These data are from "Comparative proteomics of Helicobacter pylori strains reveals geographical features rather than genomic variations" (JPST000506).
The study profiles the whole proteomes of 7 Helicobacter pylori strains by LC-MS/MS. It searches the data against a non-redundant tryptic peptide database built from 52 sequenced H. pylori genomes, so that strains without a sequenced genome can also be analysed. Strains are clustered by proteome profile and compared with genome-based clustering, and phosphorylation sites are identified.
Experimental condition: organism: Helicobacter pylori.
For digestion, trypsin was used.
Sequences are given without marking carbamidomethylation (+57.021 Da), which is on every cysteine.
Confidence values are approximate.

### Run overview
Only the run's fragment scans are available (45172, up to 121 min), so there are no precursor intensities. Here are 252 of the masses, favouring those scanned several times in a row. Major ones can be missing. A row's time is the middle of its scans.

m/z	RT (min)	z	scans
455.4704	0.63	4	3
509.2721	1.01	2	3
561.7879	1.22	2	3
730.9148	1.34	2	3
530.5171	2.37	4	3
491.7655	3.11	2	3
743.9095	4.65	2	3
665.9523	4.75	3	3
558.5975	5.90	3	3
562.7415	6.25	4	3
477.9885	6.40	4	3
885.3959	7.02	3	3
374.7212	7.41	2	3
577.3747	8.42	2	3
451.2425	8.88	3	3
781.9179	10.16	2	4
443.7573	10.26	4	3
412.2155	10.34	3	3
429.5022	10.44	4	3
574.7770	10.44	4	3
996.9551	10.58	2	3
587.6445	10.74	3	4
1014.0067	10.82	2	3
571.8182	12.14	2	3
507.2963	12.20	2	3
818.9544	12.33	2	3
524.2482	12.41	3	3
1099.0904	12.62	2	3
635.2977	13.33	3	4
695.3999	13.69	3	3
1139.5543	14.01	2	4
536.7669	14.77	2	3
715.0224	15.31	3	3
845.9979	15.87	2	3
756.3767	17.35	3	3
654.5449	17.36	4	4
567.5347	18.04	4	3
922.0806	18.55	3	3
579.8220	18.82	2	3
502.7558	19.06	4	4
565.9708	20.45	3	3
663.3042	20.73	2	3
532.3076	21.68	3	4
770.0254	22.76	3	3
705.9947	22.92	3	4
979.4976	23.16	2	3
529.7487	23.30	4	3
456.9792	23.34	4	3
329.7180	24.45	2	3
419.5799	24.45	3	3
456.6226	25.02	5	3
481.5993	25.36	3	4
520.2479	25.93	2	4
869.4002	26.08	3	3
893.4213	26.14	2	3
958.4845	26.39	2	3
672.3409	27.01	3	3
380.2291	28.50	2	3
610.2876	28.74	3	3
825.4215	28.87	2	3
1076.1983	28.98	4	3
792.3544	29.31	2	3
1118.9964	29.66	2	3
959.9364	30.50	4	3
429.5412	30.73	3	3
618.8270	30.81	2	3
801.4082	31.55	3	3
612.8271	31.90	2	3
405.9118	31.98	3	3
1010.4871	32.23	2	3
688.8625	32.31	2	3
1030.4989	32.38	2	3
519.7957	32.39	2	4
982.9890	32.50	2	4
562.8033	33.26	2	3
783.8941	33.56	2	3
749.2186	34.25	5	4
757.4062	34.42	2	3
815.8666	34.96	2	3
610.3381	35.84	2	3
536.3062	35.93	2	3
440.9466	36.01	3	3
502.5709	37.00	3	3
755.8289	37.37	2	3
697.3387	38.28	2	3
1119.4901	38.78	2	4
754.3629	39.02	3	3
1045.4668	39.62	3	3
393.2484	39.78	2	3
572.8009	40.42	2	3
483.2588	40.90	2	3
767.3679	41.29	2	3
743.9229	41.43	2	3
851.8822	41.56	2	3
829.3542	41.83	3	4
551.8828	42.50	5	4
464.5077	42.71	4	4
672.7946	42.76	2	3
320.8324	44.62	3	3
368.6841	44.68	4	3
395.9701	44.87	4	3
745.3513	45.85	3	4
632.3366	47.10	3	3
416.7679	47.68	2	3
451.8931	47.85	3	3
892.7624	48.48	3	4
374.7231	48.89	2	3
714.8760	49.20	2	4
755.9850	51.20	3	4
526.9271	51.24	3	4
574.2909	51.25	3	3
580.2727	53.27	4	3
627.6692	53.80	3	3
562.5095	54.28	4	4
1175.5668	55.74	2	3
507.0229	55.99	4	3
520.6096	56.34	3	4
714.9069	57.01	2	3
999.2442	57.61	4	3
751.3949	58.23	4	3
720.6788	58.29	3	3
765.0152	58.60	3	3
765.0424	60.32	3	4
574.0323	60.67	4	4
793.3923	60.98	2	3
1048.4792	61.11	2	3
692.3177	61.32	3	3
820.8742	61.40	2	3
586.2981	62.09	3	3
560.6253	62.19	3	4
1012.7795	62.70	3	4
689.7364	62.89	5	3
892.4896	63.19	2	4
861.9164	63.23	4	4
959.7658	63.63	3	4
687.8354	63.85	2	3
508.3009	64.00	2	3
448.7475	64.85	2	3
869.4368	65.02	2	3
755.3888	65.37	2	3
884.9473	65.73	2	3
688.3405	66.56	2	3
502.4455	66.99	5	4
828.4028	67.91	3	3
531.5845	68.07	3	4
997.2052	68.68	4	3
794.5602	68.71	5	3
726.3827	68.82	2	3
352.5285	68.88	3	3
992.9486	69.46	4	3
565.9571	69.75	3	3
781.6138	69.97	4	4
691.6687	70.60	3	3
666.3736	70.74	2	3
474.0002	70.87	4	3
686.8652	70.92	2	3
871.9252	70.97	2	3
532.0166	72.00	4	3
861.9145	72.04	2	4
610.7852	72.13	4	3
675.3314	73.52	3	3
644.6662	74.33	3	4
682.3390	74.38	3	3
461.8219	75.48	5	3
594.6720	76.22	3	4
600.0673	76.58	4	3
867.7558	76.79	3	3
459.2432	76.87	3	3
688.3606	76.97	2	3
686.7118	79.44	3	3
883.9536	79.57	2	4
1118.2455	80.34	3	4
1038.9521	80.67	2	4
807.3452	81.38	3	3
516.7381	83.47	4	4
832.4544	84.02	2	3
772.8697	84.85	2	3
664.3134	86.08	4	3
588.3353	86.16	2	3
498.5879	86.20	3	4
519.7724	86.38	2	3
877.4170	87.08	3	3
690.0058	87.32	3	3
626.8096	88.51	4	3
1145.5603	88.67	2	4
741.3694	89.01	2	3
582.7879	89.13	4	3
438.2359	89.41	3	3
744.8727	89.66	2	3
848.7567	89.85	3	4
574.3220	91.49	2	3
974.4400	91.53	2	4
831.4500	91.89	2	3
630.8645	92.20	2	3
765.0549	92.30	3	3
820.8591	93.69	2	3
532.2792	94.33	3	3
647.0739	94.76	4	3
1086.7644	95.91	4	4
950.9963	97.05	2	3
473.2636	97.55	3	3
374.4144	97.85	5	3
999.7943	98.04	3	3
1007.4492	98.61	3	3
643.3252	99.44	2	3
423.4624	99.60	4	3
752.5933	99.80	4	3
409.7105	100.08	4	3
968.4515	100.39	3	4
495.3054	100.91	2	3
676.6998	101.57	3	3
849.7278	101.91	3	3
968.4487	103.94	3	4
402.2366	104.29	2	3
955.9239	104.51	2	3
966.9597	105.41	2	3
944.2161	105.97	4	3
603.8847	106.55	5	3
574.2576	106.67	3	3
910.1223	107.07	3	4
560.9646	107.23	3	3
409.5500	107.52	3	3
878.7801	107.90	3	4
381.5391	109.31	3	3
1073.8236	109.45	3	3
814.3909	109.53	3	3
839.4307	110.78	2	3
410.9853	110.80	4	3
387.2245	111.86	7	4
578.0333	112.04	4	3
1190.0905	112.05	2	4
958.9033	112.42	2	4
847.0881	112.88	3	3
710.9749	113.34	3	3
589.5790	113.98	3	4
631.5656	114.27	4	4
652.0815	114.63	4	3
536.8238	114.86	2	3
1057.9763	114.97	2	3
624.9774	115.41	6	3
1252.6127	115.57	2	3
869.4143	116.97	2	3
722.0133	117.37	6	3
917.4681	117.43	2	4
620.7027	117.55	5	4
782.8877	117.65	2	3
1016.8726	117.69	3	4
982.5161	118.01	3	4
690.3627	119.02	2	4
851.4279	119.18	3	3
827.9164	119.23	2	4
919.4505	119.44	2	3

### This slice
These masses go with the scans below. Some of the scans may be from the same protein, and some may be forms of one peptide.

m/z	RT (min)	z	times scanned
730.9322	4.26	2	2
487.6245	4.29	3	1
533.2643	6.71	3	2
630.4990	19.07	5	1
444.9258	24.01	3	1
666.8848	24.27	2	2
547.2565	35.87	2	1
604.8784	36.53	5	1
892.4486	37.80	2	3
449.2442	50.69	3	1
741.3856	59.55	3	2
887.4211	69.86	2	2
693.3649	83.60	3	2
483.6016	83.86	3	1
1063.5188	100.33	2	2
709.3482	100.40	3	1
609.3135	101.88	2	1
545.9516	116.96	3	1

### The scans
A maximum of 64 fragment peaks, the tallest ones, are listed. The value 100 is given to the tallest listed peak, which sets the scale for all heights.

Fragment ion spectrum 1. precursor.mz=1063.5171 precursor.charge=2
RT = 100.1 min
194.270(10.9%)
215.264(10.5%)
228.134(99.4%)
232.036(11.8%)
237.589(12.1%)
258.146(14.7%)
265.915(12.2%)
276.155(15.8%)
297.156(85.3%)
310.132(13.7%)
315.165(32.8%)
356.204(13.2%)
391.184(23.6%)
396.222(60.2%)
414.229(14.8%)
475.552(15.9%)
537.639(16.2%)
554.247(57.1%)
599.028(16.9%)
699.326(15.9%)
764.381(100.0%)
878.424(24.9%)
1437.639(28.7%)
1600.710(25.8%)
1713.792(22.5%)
Assignments:
m/z 276.155: y2+ +EK
m/z 391.184: y3+ +D
m/z 554.247: y4+ +Y
m/z 764.381: y6+ +PI
m/z 878.424: y7+ +N
m/z 228.134: b2+ +VQ
m/z 315.165: b3+ +S
m/z 414.229: b4+ +V
m/z 258.146: y2-H2O+
m/z 297.156: b3-H2O+
m/z 396.222: b4-H2O+
Likeliest peptide: VQSVLYDNDTLNPIYDEK
Conf.: 90%

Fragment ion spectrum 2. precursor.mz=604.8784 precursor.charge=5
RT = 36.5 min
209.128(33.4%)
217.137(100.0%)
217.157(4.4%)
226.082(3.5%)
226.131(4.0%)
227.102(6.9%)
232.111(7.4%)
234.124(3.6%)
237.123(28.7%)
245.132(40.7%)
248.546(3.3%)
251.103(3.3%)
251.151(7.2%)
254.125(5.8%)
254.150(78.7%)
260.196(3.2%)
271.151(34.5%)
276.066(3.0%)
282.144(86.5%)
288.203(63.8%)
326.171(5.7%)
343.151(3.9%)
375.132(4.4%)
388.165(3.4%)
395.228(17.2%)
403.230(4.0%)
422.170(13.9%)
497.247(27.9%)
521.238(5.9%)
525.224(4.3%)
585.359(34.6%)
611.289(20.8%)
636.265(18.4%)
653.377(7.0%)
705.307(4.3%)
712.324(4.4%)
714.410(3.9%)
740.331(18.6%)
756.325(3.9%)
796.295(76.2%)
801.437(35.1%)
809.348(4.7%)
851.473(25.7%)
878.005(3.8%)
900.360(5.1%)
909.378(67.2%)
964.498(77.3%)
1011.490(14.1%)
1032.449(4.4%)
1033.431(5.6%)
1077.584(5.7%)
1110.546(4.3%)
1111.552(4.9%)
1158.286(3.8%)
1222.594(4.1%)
Assignments:
m/z 288.203: y2+ +IR
m/z 403.230: y3+ +D
m/z 653.377: y5+ +HI
m/z 851.473: y7+ +PT
m/z 271.151: b2+ +RN
m/z 497.247: b4+ +PE
m/z 611.289: b5+ +N
m/z 740.331: b6+ +E
m/z 900.360: b7+ +C
m/z 756.325: b18+++
m/z 254.125: b2-NH3+
m/z 388.165: internal NCL
m/z 525.224: internal NCLH
Likeliest peptide: RNPENECVNCLHCVQVCPTHIDIR
Conf.: 90%

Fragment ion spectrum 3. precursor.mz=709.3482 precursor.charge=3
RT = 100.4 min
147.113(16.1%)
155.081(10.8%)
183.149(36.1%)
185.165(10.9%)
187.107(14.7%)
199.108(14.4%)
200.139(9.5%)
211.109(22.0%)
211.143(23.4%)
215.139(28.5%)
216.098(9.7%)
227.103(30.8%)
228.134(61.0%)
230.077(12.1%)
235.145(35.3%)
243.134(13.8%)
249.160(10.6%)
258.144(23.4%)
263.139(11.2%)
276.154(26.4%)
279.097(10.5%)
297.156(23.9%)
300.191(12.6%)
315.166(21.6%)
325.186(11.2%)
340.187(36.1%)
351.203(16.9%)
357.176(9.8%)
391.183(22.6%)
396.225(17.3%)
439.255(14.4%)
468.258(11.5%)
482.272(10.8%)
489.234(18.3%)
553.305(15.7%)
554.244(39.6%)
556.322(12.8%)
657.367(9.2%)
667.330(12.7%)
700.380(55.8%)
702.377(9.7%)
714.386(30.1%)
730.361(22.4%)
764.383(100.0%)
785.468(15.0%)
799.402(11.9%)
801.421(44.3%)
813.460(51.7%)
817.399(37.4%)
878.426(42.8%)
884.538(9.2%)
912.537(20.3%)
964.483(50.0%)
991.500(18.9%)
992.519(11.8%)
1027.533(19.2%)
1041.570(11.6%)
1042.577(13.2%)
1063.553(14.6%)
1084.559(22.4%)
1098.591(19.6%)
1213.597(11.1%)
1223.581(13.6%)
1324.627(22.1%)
The same neutral mass as scan 1, in a different charge state and at about the same time. Shared peaks include scan 1's b2+, b3+, y2+, y3+, y4+, y6+ and y7+.
Assignments:
m/z 147.113: y1+ +K
m/z 276.154: y2+ +E
m/z 391.183: y3+ +D
m/z 554.244: y4+ +Y
m/z 667.330: y5+ +I
m/z 764.383: y6+ +P
m/z 878.426: y7+ +N
m/z 228.134: b2+ +VQ
m/z 315.166: b3+ +S
m/z 258.144: y2-H2O+
m/z 211.109: b2-NH3+
m/z 297.156: b3-H2O+
m/z 396.225: b4-H2O+
m/z 200.139: a2+
m/z 300.191: internal SVL
m/z 325.186: internal LNP
m/z 489.234: internal PIYD
Likeliest peptide: VQSVLYDNDTLNPIYDEK
Conf.: 99%

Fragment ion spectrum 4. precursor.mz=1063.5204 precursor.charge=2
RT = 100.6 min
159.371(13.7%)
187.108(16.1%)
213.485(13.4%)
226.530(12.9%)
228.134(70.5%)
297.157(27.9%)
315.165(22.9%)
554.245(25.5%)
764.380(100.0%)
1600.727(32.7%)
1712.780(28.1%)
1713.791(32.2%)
Same neutral mass as scan 3, at another charge and at about the same time. Shared peaks include that scan's b2+, b3+, y4+ and y6+.
Assignments:
m/z 554.245: y4+
m/z 764.380: y6+ +PI
m/z 228.134: b2+ +VQ
m/z 315.165: b3+ +S
m/z 297.157: b3-H2O+
m/z 187.108: internal SV
Likeliest peptide: VQSVLYDNDTLNPIYDEK
Conf.: 90%

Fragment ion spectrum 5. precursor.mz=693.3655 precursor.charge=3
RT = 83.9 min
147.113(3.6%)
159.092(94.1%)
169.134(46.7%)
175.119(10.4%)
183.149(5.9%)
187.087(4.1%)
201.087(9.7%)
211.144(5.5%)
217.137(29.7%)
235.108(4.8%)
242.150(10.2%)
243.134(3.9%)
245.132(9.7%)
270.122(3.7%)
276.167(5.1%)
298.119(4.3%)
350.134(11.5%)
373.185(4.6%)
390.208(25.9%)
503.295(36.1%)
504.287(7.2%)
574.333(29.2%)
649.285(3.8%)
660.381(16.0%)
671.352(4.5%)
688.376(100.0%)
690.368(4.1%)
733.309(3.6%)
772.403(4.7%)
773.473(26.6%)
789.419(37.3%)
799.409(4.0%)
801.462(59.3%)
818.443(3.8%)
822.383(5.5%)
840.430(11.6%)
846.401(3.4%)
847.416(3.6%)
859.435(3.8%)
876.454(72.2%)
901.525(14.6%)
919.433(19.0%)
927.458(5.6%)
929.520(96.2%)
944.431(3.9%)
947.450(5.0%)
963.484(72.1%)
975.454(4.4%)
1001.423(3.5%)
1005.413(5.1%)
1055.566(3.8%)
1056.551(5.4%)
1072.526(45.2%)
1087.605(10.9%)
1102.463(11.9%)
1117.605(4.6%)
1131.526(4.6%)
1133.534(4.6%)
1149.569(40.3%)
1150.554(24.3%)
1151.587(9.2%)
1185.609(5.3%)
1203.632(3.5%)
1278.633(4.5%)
Assignments:
m/z 175.119: y1+ +R
m/z 276.167: y2+ +T
m/z 390.208: y3+ +N
m/z 503.295: y4+ +I
m/z 574.333: y5+ +A
m/z 789.419: y7+ +TN
m/z 876.454: y8+ +S
m/z 963.484: y9+ +S
m/z 1149.569: y10+ +W
m/z 235.108: b2+ +FS
m/z 688.376: b6+
m/z 801.462: b7+ +I
m/z 929.520: b8+ +Q
m/z 373.185: y3-NH3+
m/z 772.403: y7-NH3+
m/z 859.435: y8-NH3+
m/z 671.352: b6-NH3+
m/z 1185.609: b10-NH3+
m/z 660.381: a6+
m/z 901.525: a8+
m/z 242.150: internal IQ
m/z 159.092: W immonium
Likeliest peptide: FSRPSLIQWSSTNAINTR
Conf.: 99%

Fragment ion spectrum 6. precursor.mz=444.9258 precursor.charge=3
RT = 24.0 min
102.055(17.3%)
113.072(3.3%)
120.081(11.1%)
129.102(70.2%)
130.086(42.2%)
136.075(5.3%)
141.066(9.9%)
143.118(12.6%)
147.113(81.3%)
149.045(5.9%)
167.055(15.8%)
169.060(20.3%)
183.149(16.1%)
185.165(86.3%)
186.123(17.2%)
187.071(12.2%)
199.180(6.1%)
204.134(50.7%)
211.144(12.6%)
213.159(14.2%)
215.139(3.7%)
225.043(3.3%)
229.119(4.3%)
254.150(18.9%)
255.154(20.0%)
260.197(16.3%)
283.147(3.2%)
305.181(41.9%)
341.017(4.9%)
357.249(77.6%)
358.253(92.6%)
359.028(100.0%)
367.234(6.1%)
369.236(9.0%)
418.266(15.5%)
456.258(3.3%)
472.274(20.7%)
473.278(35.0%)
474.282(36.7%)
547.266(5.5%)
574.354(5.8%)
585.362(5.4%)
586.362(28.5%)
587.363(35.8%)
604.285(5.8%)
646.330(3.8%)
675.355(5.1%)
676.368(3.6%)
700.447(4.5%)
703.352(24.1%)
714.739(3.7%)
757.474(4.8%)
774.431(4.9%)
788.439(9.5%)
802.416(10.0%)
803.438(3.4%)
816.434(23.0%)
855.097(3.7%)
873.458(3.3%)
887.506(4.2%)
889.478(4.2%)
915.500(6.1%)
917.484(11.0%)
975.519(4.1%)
Assignments:
m/z 147.113: y1+ +K
m/z 204.134: y2+ +G
m/z 305.181: y3+ +T
m/z 418.266: y4+ +L
m/z 574.354: y6+ +GV
m/z 213.159: b2+ +LV
m/z 816.434: b7+
m/z 915.500: b8+ +V
m/z 129.102: y1-H2O+
m/z 130.086: y1-NH3+
m/z 186.123: y2-H2O+
m/z 185.165: a2+
m/z 788.439: a7+
m/z 887.506: a8+
m/z 102.055: E immonium
m/z 120.081: F immonium
Likeliest peptide: LVNRFEGVLTGK
Conf.: 99%

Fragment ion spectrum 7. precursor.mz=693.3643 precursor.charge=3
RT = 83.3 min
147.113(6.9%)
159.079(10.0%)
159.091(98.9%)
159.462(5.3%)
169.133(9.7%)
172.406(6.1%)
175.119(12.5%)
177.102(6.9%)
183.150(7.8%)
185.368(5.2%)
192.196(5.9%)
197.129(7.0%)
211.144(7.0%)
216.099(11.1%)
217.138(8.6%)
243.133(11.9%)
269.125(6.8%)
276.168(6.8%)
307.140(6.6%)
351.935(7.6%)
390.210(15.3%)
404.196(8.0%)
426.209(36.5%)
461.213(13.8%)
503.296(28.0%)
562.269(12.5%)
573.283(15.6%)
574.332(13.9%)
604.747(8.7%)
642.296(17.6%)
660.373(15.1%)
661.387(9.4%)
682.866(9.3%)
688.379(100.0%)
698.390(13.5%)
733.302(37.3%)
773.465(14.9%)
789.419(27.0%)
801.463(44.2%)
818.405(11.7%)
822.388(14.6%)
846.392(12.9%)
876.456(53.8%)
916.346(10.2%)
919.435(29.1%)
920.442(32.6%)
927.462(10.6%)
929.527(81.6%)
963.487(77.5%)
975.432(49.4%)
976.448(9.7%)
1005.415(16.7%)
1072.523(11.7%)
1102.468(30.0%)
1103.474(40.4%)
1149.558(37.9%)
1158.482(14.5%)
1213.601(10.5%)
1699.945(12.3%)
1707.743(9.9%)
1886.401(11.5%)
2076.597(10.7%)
The same precursor as scan 5. The peaks in common include scan 5's y2+, y3+, y4+, y5+, y7+, y8+, y9+ and y10+.
Assignments:
m/z 175.119: y1+ +R
m/z 276.168: y2+ +T
m/z 390.210: y3+ +N
m/z 503.296: y4+ +I
m/z 574.332: y5+ +A
m/z 789.419: y7+ +TN
m/z 876.456: y8+ +S
m/z 963.487: y9+ +S
m/z 1149.558: y10+ +W
m/z 688.379: b6+
m/z 801.463: b7+ +I
m/z 929.527: b8+ +Q
m/z 773.465: a7+
m/z 216.099: internal TN
m/z 159.091: W immonium
Likeliest peptide: FSRPSLIQWSSTNAINTR
Conf.: 99%

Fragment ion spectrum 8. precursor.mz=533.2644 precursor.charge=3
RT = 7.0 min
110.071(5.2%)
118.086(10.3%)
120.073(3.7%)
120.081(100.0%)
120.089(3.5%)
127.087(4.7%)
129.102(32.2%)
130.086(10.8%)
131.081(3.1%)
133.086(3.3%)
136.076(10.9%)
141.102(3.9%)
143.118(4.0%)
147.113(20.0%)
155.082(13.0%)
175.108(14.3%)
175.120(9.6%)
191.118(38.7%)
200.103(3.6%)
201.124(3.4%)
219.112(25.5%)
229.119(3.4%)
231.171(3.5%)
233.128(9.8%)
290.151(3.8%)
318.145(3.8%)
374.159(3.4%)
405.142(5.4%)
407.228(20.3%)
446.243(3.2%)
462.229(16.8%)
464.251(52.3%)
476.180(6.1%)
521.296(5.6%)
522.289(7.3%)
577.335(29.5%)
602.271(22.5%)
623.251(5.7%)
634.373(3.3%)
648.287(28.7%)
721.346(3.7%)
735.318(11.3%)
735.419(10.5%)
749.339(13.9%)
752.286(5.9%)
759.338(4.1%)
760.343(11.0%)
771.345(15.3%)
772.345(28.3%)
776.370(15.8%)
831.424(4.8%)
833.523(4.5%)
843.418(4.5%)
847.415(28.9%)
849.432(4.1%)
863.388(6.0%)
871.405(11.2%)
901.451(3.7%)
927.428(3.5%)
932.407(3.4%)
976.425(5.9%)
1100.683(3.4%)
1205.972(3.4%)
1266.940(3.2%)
Assignments:
m/z 147.113: y1+ +K
m/z 407.228: y3+ +PY
m/z 464.251: y4+ +G
m/z 577.335: y5+ +I
m/z 374.159: b3+ +GCR
m/z 602.271: b5+ +VE
m/z 749.339: b6+ +F
m/z 863.388: b7+ +N
m/z 129.102: y1-H2O+
m/z 130.086: y1-NH3+
m/z 446.243: y4-H2O+
m/z 932.407: b8-H2O+
m/z 721.346: a6+
m/z 318.145: internal GPY
m/z 120.081: F immonium
m/z 136.076: Y immonium
Likeliest peptide: GCRVEFNSAIGPYK
Conf.: 99%
Probable co-eluting peptide: M(+15.99)EQAFELSDASAER, charge 3, m/z 533.90; its peaks: y1+ 175.120, b3+ 405.142, y4+ 462.229, b4+ 476.180, b5+ 623.251, b6+ 752.286

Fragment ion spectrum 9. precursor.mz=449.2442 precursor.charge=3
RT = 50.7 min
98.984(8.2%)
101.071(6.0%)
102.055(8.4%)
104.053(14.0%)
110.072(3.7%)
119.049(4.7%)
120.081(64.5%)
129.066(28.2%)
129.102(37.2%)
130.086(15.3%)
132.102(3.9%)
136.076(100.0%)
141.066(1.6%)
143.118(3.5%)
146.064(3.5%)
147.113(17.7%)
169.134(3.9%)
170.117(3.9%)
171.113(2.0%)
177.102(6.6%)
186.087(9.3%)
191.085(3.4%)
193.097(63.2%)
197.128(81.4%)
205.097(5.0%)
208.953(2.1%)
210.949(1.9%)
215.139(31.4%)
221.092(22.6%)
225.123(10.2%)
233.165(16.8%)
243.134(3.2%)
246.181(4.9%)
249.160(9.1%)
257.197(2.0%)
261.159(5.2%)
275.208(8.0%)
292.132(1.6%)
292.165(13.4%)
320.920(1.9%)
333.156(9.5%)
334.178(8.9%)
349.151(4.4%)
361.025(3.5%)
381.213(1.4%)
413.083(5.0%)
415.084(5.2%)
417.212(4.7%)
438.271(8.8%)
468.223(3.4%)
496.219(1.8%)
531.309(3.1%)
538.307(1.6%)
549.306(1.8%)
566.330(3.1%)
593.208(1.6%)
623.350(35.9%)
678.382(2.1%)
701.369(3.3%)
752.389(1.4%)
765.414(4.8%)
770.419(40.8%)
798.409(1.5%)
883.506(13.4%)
Assignments:
m/z 147.113: y1+ +K
m/z 275.208: y2+ +K
m/z 438.271: y3+ +Y
m/z 566.330: y4+ +Q
m/z 623.350: y5+ +G
m/z 770.419: y6+ +F
m/z 883.506: y7+ +L
m/z 243.134: b2+ +EI
m/z 129.102: y1-H2O+
m/z 130.086: y1-NH3+
m/z 257.197: y2-H2O+
m/z 549.306: y4-NH3+
m/z 225.123: b2-H2O+
m/z 102.055: a1+
m/z 215.139: a2+
m/z 143.118: internal IG-CO
m/z 171.113: internal IG
m/z 177.102: internal FG-CO
m/z 186.087: internal GQ
m/z 193.097: internal GY-CO
m/z 205.097: internal FG
m/z 221.092: internal GY
m/z 233.165: internal LF-CO
m/z 261.159: internal LF
m/z 292.165: internal YK
m/z 333.156: internal FGQ
m/z 334.178: internal IGY
m/z 349.151: internal GQY
m/z 496.219: internal FGQY
m/z 101.071: Q immonium
m/z 120.081: F immonium
m/z 136.076: Y immonium
Likeliest peptide: EIGYLFGQYKK
Conf.: 99%

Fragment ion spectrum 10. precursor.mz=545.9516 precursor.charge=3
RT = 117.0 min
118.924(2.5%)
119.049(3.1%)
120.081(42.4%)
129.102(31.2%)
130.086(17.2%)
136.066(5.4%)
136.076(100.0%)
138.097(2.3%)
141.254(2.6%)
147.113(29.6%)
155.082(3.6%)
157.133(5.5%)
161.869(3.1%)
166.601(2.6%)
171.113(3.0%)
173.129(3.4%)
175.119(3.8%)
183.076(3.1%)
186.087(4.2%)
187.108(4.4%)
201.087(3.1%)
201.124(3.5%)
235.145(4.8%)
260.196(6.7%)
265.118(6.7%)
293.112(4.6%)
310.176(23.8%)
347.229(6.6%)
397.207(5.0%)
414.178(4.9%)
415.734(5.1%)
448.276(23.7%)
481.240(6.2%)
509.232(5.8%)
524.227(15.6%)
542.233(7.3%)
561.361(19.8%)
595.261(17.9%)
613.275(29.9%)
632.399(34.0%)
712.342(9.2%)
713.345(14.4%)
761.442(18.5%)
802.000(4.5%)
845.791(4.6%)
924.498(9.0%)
Assignments:
m/z 147.113: y1+ +K
m/z 260.196: y2+ +L
m/z 347.229: y3+ +S
m/z 448.276: y4+ +T
m/z 561.361: y5+ +I
m/z 632.399: y6+ +A
m/z 761.442: y7+ +E
m/z 924.498: y8+ +Y
m/z 414.178: b3+ +EFH
m/z 542.233: b4+ +Q
m/z 613.275: b5+ +A
m/z 712.342: b6+ +V
m/z 129.102: y1-H2O+
m/z 130.086: y1-NH3+
m/z 524.227: b4-H2O+
m/z 595.261: b5-H2O+
m/z 171.113: internal AV
m/z 173.129: internal SL-CO
m/z 183.076: internal EA-H2O
m/z 201.087: internal EA
m/z 201.124: internal SL
m/z 265.118: internal YE-CO
m/z 293.112: internal YE
m/z 120.081: F immonium
m/z 136.076: Y immonium
Likeliest peptide: EFHQAVYEAITSLK
Conf.: 99%

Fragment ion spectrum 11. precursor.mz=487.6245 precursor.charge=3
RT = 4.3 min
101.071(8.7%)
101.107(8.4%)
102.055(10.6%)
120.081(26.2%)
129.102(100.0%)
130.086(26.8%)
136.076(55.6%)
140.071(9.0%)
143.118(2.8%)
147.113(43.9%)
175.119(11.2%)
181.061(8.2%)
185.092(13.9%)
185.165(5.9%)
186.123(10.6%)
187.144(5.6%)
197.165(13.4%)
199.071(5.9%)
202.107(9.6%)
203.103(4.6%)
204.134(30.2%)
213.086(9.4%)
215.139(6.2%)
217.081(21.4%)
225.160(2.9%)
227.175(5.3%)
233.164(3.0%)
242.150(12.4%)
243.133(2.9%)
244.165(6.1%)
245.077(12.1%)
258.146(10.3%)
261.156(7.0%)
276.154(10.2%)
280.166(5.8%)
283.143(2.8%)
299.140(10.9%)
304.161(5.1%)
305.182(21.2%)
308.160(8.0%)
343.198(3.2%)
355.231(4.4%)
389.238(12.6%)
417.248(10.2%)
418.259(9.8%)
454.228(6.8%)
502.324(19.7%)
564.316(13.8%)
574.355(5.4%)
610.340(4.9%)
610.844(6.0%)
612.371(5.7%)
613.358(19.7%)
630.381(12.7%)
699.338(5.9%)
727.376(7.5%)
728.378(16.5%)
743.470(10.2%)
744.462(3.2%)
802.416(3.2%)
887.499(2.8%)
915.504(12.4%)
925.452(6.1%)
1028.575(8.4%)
Relative to scan 6, the neutral mass is about 128.10 Da heavier. Shared peaks include scan 6's y1+, y2+, y3+ and y6+.
Assignments:
m/z 147.113: y1+ +K
m/z 204.134: y2+ +G
m/z 305.182: y3+ +T
m/z 574.355: y6+ +GVL
m/z 610.340: y11++
m/z 887.499: b7+
m/z 129.102: y1-H2O+
m/z 130.086: y1-NH3+
m/z 186.123: y2-H2O+
m/z 343.198: y7-H2O++
m/z 225.160: b2-NH3+
m/z 101.107: a1+
m/z 102.055: E immonium
m/z 120.081: F immonium
m/z 610.844: y11++ iso1
Likeliest peptide: KLVNRFEGVLTGK
Conf.: 99%
Probable co-eluting peptide: ETIQLLEK, charge 2, m/z 487.28; its peaks: y2+ 276.154, y3+ 389.238, y4+ 502.324, y5+ 630.381, y6+ 743.470

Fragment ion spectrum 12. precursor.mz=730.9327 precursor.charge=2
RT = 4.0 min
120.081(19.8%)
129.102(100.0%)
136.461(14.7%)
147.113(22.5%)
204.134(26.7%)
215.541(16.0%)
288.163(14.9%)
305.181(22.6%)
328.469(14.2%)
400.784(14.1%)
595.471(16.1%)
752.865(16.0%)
The same neutral mass as scan 11, in a different charge state and at about the same time. The peaks in common include that scan's y1+, y2+ and y3+.
Assignments:
m/z 147.113: y1+ +K
m/z 204.134: y2+ +G
m/z 305.181: y3+ +T
m/z 129.102: y1-H2O+
m/z 120.081: F immonium
Likeliest peptide: KLVNRFEGVLTGK
Conf.: 90%

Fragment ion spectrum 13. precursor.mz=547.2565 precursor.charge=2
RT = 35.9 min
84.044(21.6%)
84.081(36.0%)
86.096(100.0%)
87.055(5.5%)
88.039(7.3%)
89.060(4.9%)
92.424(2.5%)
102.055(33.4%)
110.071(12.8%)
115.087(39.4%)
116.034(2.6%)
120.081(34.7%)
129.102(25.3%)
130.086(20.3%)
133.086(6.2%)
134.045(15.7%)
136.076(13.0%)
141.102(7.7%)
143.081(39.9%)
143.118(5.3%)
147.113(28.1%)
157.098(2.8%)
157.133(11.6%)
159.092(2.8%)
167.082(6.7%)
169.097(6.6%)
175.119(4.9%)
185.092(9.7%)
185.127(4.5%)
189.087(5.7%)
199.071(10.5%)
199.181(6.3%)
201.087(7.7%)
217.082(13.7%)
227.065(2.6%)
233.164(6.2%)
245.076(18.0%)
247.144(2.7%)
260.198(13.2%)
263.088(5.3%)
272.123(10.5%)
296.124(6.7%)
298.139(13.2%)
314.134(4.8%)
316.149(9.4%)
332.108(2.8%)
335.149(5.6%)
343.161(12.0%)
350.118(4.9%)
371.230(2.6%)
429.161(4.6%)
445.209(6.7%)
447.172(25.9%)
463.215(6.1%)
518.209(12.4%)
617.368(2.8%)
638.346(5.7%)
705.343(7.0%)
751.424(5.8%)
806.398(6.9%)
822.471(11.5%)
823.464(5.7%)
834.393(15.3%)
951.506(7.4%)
Assignments:
m/z 134.045: y1+ +D
m/z 263.088: y2+ +E
m/z 350.118: y3+ +S
m/z 447.172: y4+ +P
m/z 518.209: y5+ +A
m/z 217.082: b2+ +ES
m/z 316.149: b3+ +V
m/z 463.215: b4+ +F
m/z 116.034: y1-H2O+
m/z 245.076: y2-H2O+
m/z 332.108: y3-H2O+
m/z 429.161: y4-H2O+
m/z 199.071: b2-H2O+
m/z 298.139: b3-H2O+
m/z 445.209: b4-H2O+
m/z 102.055: a1+
m/z 189.087: a2+
m/z 141.102: internal AP-CO
m/z 157.098: internal PS-CO
m/z 157.133: internal IA-CO
m/z 167.082: internal PS-H2O
m/z 169.097: internal AP
m/z 185.092: internal PS
m/z 185.127: internal IA
m/z 247.144: internal VF
m/z 296.124: internal PSE-H2O
m/z 314.134: internal PSE
m/z 84.044: E-H2O immonium
m/z 86.096: L/I immonium
m/z 88.039: D immonium
m/z 120.081: F immonium
Likeliest peptide: ESVFIAPSED
Conf.: 99%

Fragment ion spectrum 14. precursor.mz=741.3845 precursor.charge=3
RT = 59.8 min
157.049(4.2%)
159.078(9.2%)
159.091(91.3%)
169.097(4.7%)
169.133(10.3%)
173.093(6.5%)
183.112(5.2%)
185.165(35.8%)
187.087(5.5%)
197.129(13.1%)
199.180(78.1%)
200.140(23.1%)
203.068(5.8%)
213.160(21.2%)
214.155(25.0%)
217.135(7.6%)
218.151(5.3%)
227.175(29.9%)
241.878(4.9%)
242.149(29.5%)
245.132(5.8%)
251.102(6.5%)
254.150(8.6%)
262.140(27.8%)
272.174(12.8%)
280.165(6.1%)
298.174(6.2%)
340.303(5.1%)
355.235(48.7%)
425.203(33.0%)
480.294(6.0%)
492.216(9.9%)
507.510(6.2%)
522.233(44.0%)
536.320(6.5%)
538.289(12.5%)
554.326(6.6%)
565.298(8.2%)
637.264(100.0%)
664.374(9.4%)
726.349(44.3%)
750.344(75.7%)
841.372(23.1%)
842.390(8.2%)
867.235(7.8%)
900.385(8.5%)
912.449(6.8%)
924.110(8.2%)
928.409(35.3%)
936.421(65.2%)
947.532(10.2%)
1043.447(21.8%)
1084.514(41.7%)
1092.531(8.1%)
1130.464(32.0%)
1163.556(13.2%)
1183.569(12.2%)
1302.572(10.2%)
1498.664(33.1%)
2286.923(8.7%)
Assignments:
m/z 262.140: y2+ +DK
m/z 425.203: y3+ +Y
m/z 538.289: y4+ +I
m/z 726.349: y6+ +GM
m/z 841.372: y7+ +D
m/z 928.409: y8+ +S
m/z 1043.447: y9+ +D
m/z 1130.464: y10+ +S
m/z 1498.664: y14+
m/z 227.175: b2+ +LL
m/z 355.235: b3+ +Q
m/z 199.180: a2+
m/z 242.149: internal IGA
m/z 280.165: internal PVT-H2O
m/z 298.174: internal PVT
Likeliest peptide: LLQIGAKPVTASDSDGMIYDK
Conf.: 99%

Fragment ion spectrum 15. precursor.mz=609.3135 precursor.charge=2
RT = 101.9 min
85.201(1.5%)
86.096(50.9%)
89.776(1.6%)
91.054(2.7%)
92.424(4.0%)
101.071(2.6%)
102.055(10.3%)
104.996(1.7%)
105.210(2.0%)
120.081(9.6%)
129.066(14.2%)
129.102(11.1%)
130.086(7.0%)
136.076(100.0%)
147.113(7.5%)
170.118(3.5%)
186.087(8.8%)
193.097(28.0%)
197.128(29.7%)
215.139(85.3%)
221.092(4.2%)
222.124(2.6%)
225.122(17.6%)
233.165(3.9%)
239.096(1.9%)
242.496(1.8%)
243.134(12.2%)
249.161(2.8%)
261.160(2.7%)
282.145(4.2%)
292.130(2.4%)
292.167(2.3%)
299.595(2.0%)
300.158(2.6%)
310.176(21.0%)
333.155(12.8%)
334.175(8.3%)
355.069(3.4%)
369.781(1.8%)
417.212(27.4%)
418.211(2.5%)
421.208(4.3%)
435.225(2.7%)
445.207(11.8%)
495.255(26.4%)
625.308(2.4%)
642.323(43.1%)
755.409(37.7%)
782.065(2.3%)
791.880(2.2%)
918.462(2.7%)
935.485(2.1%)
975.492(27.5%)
Relative to scan 9, the neutral mass is about 128.10 Da lighter. Recurring here: scan 9's b2+ and y1+. Moved by the same mass: scan 9's y3+ to 310.176 (y2+ here), y5+ to 495.255 (y4+ here), y6+ to 642.323 (y5+ here), y7+ to 755.409 (y6+ here).
Assignments:
m/z 147.113: y1+ +K
m/z 310.176: y2+ +Y
m/z 495.255: y4+ +GQ
m/z 642.323: y5+ +F
m/z 755.409: y6+ +L
m/z 975.492: y8+ +GY
m/z 243.134: b2+ +EI
m/z 300.158: b3+ +G
m/z 129.102: y1-H2O+
m/z 130.086: y1-NH3+
m/z 292.167: y2-H2O+
m/z 421.208: y3-NH3+
m/z 225.122: b2-H2O+
m/z 282.145: b3-H2O+
m/z 445.207: b4-H2O+
m/z 102.055: a1+
m/z 215.139: a2+
m/z 186.087: internal GQ
m/z 193.097: internal GY-CO
m/z 221.092: internal GY
m/z 233.165: internal LF-CO
m/z 261.160: internal LF
m/z 292.130: internal QY
m/z 333.155: internal FGQ
m/z 334.175: internal IGY
m/z 86.096: L/I immonium
m/z 101.071: Q immonium
m/z 120.081: F immonium
m/z 136.076: Y immonium
Likeliest peptide: EIGYLFGQYK
Conf.: 99%

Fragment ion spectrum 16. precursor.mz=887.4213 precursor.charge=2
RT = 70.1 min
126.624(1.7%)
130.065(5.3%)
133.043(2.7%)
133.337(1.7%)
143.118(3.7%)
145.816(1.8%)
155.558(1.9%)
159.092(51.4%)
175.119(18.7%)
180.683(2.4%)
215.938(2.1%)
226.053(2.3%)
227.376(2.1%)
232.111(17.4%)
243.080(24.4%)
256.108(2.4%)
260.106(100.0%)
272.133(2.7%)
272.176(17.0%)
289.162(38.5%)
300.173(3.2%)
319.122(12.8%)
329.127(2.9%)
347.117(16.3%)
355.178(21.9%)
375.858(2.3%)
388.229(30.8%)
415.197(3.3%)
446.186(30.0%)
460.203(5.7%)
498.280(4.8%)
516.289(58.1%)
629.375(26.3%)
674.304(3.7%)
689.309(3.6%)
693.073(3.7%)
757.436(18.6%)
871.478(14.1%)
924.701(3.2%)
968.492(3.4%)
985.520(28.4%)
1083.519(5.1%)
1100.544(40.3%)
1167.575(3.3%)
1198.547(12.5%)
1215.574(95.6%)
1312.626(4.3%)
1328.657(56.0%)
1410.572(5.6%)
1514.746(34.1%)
Assignments:
m/z 175.119: y1+ +R
m/z 289.162: y2+ +N
m/z 388.229: y3+ +V
m/z 516.289: y4+ +Q
m/z 629.375: y5+ +I
m/z 757.436: y6+ +Q
m/z 871.478: y7+ +N
m/z 985.520: y8+ +N
m/z 1100.544: y9+ +D
m/z 1215.574: y10+ +D
m/z 1328.657: y11+ +L
m/z 1514.746: y12+ +W
m/z 260.106: b2+ +VC
m/z 446.186: b3+ +W
m/z 674.304: b5+ +LD
m/z 272.133: y2-NH3+
m/z 498.280: y4-H2O+
m/z 968.492: y8-NH3+
m/z 1083.519: y9-NH3+
m/z 1198.547: y10-NH3+
m/z 232.111: a2+
m/z 272.176: internal WL-CO
m/z 300.173: internal WL
m/z 319.122: internal CW-CO
m/z 347.117: internal CW
m/z 415.197: internal WLD
m/z 460.203: internal CWL
m/z 133.043: C(cam) immonium
m/z 159.092: W immonium
Likeliest peptide: VCWLDDNNQIQVNR
Conf.: 99%

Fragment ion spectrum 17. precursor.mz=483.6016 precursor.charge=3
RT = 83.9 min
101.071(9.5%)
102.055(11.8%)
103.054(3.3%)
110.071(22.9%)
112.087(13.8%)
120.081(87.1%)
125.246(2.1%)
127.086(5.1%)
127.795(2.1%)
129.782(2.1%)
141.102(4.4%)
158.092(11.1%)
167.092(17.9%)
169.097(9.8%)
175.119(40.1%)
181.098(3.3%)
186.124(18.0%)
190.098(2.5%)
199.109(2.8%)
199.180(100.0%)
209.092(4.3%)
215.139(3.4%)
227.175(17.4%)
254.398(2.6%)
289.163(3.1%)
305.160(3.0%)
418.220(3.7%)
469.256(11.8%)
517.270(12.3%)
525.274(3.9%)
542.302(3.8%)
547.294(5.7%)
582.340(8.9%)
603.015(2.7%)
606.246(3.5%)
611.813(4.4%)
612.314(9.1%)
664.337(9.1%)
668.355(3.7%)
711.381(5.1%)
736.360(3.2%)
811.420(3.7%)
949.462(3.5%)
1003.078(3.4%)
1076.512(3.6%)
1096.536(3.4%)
Assignments:
m/z 175.119: y1+ +R
m/z 469.256: y3+ +FF
m/z 582.340: y4+ +I
m/z 711.381: y5+ +E
m/z 547.294: y8++ +PER
m/z 611.813: y9++ +E
m/z 668.355: y10++ +I
m/z 227.175: b2+ +LI
m/z 158.092: y1-NH3+
m/z 305.160: y2-NH3+
m/z 199.180: a2+
m/z 102.055: E immonium
m/z 112.087: R-NH3 immonium
m/z 120.081: F immonium
Likeliest peptide: LIEPEREIFFR
Conf.: 99%

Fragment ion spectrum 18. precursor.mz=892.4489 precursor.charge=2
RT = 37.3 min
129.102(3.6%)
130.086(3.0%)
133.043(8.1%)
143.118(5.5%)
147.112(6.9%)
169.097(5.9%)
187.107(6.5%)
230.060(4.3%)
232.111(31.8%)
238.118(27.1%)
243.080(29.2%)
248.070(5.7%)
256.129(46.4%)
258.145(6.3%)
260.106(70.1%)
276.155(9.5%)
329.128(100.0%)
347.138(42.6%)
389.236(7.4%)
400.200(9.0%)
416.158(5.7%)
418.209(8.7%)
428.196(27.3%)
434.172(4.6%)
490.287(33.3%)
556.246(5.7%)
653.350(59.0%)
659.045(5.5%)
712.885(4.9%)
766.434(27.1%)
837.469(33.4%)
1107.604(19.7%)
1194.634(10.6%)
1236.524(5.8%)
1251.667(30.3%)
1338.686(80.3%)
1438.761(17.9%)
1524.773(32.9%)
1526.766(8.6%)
Assignments:
m/z 147.112: y1+ +K
m/z 276.155: y2+ +E
m/z 389.236: y3+ +I
m/z 490.287: y4+ +T
m/z 653.350: y5+ +Y
m/z 766.434: y6+ +I
m/z 837.469: y7+ +A
m/z 1107.604: y10+ +GNV
m/z 1194.634: y11+ +S
m/z 1251.667: y12+ +G
m/z 1338.686: y13+ +S
m/z 260.106: b2+ +VC
m/z 347.138: b3+ +S
m/z 129.102: y1-H2O+
m/z 130.086: y1-NH3+
m/z 258.145: y2-H2O+
m/z 329.128: b3-H2O+
m/z 428.196: b4-H2O+
m/z 232.111: a2+
m/z 169.097: internal SV-H2O
m/z 187.107: internal SV
m/z 230.060: internal CS-H2O
m/z 248.070: internal CS
m/z 434.172: internal CSVS
m/z 133.043: C(cam) immonium
Likeliest peptide: VCSVSGSGNVAIYTIEK
Conf.: 99%

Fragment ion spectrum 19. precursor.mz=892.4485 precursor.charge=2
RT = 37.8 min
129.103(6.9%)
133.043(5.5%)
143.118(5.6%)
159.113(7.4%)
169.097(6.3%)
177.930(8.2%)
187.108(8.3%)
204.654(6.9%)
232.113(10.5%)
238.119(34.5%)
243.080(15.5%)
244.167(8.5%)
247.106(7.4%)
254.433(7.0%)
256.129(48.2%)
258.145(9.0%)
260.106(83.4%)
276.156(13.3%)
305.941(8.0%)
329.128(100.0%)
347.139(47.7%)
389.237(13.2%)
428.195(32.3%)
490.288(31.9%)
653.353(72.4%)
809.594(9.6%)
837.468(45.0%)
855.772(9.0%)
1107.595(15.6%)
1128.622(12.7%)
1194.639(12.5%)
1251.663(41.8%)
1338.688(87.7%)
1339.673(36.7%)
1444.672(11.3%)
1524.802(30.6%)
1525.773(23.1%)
Same precursor as scan 18. The peaks in common include that scan's y3+, y4+, y5+, y7+, y10+, y11+, y12+ and y13+.
Assignments:
m/z 276.156: y2+ +EK
m/z 389.237: y3+ +I
m/z 490.288: y4+ +T
m/z 653.353: y5+ +Y
m/z 837.468: y7+ +AI
m/z 1107.595: y10+ +GNV
m/z 1194.639: y11+ +S
m/z 1251.663: y12+ +G
m/z 1338.688: y13+ +S
m/z 1524.802: y15+ +SV
m/z 260.106: b2+ +VC
m/z 347.139: b3+ +S
m/z 129.103: y1-H2O+
m/z 258.145: y2-H2O+
m/z 329.128: b3-H2O+
m/z 428.195: b4-H2O+
m/z 232.113: a2+
m/z 159.113: internal SV-CO
m/z 169.097: internal SV-H2O
m/z 187.108: internal SV
m/z 133.043: C(cam) immonium
Likeliest peptide: VCSVSGSGNVAIYTIEK
Conf.: 99%

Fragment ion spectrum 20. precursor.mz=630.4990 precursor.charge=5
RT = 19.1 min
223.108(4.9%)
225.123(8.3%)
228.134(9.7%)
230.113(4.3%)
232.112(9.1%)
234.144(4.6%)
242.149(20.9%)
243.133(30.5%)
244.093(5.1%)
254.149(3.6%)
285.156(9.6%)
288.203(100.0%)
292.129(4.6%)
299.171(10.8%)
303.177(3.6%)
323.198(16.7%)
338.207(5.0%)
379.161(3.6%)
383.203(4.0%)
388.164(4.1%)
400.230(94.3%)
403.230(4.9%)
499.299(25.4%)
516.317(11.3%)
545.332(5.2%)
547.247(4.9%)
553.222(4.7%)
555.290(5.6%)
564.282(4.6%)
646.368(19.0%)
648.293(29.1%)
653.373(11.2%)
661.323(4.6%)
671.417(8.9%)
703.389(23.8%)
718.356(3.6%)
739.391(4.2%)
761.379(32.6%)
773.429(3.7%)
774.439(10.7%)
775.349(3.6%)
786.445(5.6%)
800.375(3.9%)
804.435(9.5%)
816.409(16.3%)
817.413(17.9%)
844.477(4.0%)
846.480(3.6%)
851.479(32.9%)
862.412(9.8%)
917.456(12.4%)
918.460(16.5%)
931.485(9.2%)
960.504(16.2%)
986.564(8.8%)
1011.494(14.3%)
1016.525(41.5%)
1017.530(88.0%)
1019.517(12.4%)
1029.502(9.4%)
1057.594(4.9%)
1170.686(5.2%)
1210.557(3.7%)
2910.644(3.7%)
Compared with scan 2, the neutral mass is about 128.10 Da heavier. The peaks in common include scan 2's y2+, y3+, y5+ and y7+. Moved by the same mass: that scan's b5+ to 739.391 (b6+ here).
Assignments:
m/z 288.203: y2+ +IR
m/z 403.230: y3+ +D
m/z 516.317: y4+ +I
m/z 653.373: y5+ +H
m/z 851.479: y7+ +PT
m/z 1011.494: y8+ +C
m/z 739.391: b6+
Likeliest peptide: KRNPENECVNCLHCVQVCPTHIDIR
Conf.: 90%

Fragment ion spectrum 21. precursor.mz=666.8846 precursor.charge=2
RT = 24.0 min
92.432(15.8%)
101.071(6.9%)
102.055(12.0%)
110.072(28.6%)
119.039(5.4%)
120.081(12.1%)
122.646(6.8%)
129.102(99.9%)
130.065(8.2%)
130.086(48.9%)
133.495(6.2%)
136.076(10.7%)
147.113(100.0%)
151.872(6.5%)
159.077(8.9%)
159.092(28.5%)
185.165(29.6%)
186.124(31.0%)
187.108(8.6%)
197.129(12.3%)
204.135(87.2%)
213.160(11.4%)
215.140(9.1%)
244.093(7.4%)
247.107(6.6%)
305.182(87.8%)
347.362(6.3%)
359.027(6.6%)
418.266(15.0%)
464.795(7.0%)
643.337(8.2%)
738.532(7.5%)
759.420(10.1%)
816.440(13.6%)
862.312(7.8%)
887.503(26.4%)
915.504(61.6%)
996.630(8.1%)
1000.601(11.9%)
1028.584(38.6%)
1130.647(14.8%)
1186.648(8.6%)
Same neutral mass as scan 6, in a different charge state and at about the same time. Recurring here: that scan's b2+, b7+, b8+, y1+, y2+, y3+ and y4+.
Assignments:
m/z 147.113: y1+ +K
m/z 204.135: y2+ +G
m/z 305.182: y3+ +T
m/z 418.266: y4+ +L
m/z 213.160: b2+ +LV
m/z 759.420: b6+
m/z 816.440: b7+ +G
m/z 915.504: b8+ +V
m/z 1028.584: b9+ +L
m/z 129.102: y1-H2O+
m/z 130.086: y1-NH3+
m/z 186.124: y2-H2O+
m/z 187.108: y2-NH3+
m/z 185.165: a2+
m/z 1000.601: a9+
m/z 159.077: internal TG
m/z 197.129: internal LT-H2O
m/z 215.140: internal LT
m/z 102.055: E immonium
m/z 120.081: F immonium
Likeliest peptide: LVNRFEGVLTGK
Conf.: 99%

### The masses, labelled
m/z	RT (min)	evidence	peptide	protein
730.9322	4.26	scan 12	KLVNRFEGVLTGK	gdhA
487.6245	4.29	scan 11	KLVNRFEGVLTGK	gdhA
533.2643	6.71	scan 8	GCRVEFNSAIGPYK	gdhA
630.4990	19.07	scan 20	KRNPENECVNCLHCVQVCPTHIDIR	Ferredoxin domain-containing integral membrane protein (A0A6F8EHZ4)
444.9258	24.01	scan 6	LVNRFEGVLTGK	gdhA
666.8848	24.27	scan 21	LVNRFEGVLTGK	gdhA
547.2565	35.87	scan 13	ESVFIAPSED	Ferredoxin domain-containing integral membrane protein (A0A6F8EHZ4)
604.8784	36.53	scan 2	RNPENECVNCLHCVQVCPTHIDIR	Ferredoxin domain-containing integral membrane protein (A0A6F8EHZ4)
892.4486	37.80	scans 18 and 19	VCSVSGSGNVAIYTIEK	gdhA
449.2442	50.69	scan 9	EIGYLFGQYKK	gdhA
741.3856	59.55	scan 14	LLQIGAKPVTASDSDGMIYDK	gdhA (or a close relative)
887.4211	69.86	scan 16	VCWLDDNNQIQVNR	gdhA
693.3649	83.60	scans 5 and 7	FSRPSLIQWSSTNAINTR	Ferredoxin domain-containing integral membrane protein (A0A6F8EHZ4)
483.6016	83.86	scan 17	LIEPEREIFFR	gdhA
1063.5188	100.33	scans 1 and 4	VQSVLYDNDTLNPIYDEK	Ferredoxin domain-containing integral membrane protein (A0A6F8EHZ4)
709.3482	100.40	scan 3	VQSVLYDNDTLNPIYDEK	Ferredoxin domain-containing integral membrane protein (A0A6F8EHZ4)
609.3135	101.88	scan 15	EIGYLFGQYK	gdhA
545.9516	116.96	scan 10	EFHQAVYEAITSLK	gdhA

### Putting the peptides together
- Scans 1, 2, 3, 4, 5, 7, 13 and 20: 5 peptides of Ferredoxin domain-containing integral membrane protein (A0A6F8EHZ4). These scans cover residues 206-223, 242-266, 290-307 and 449-458 of its 458 residues.
- Scans 6, 8, 9, 10, 11, 12, 14, 15, 16, 17, 18, 19 and 21: 10 peptides of NADP-specific glutamate dehydrogenase (gdhA, P55990). These scans cover residues 19-32, 50-88, 171-193 and 230-267 of its 448 residues. 1 of the peptides could also come from a close relative.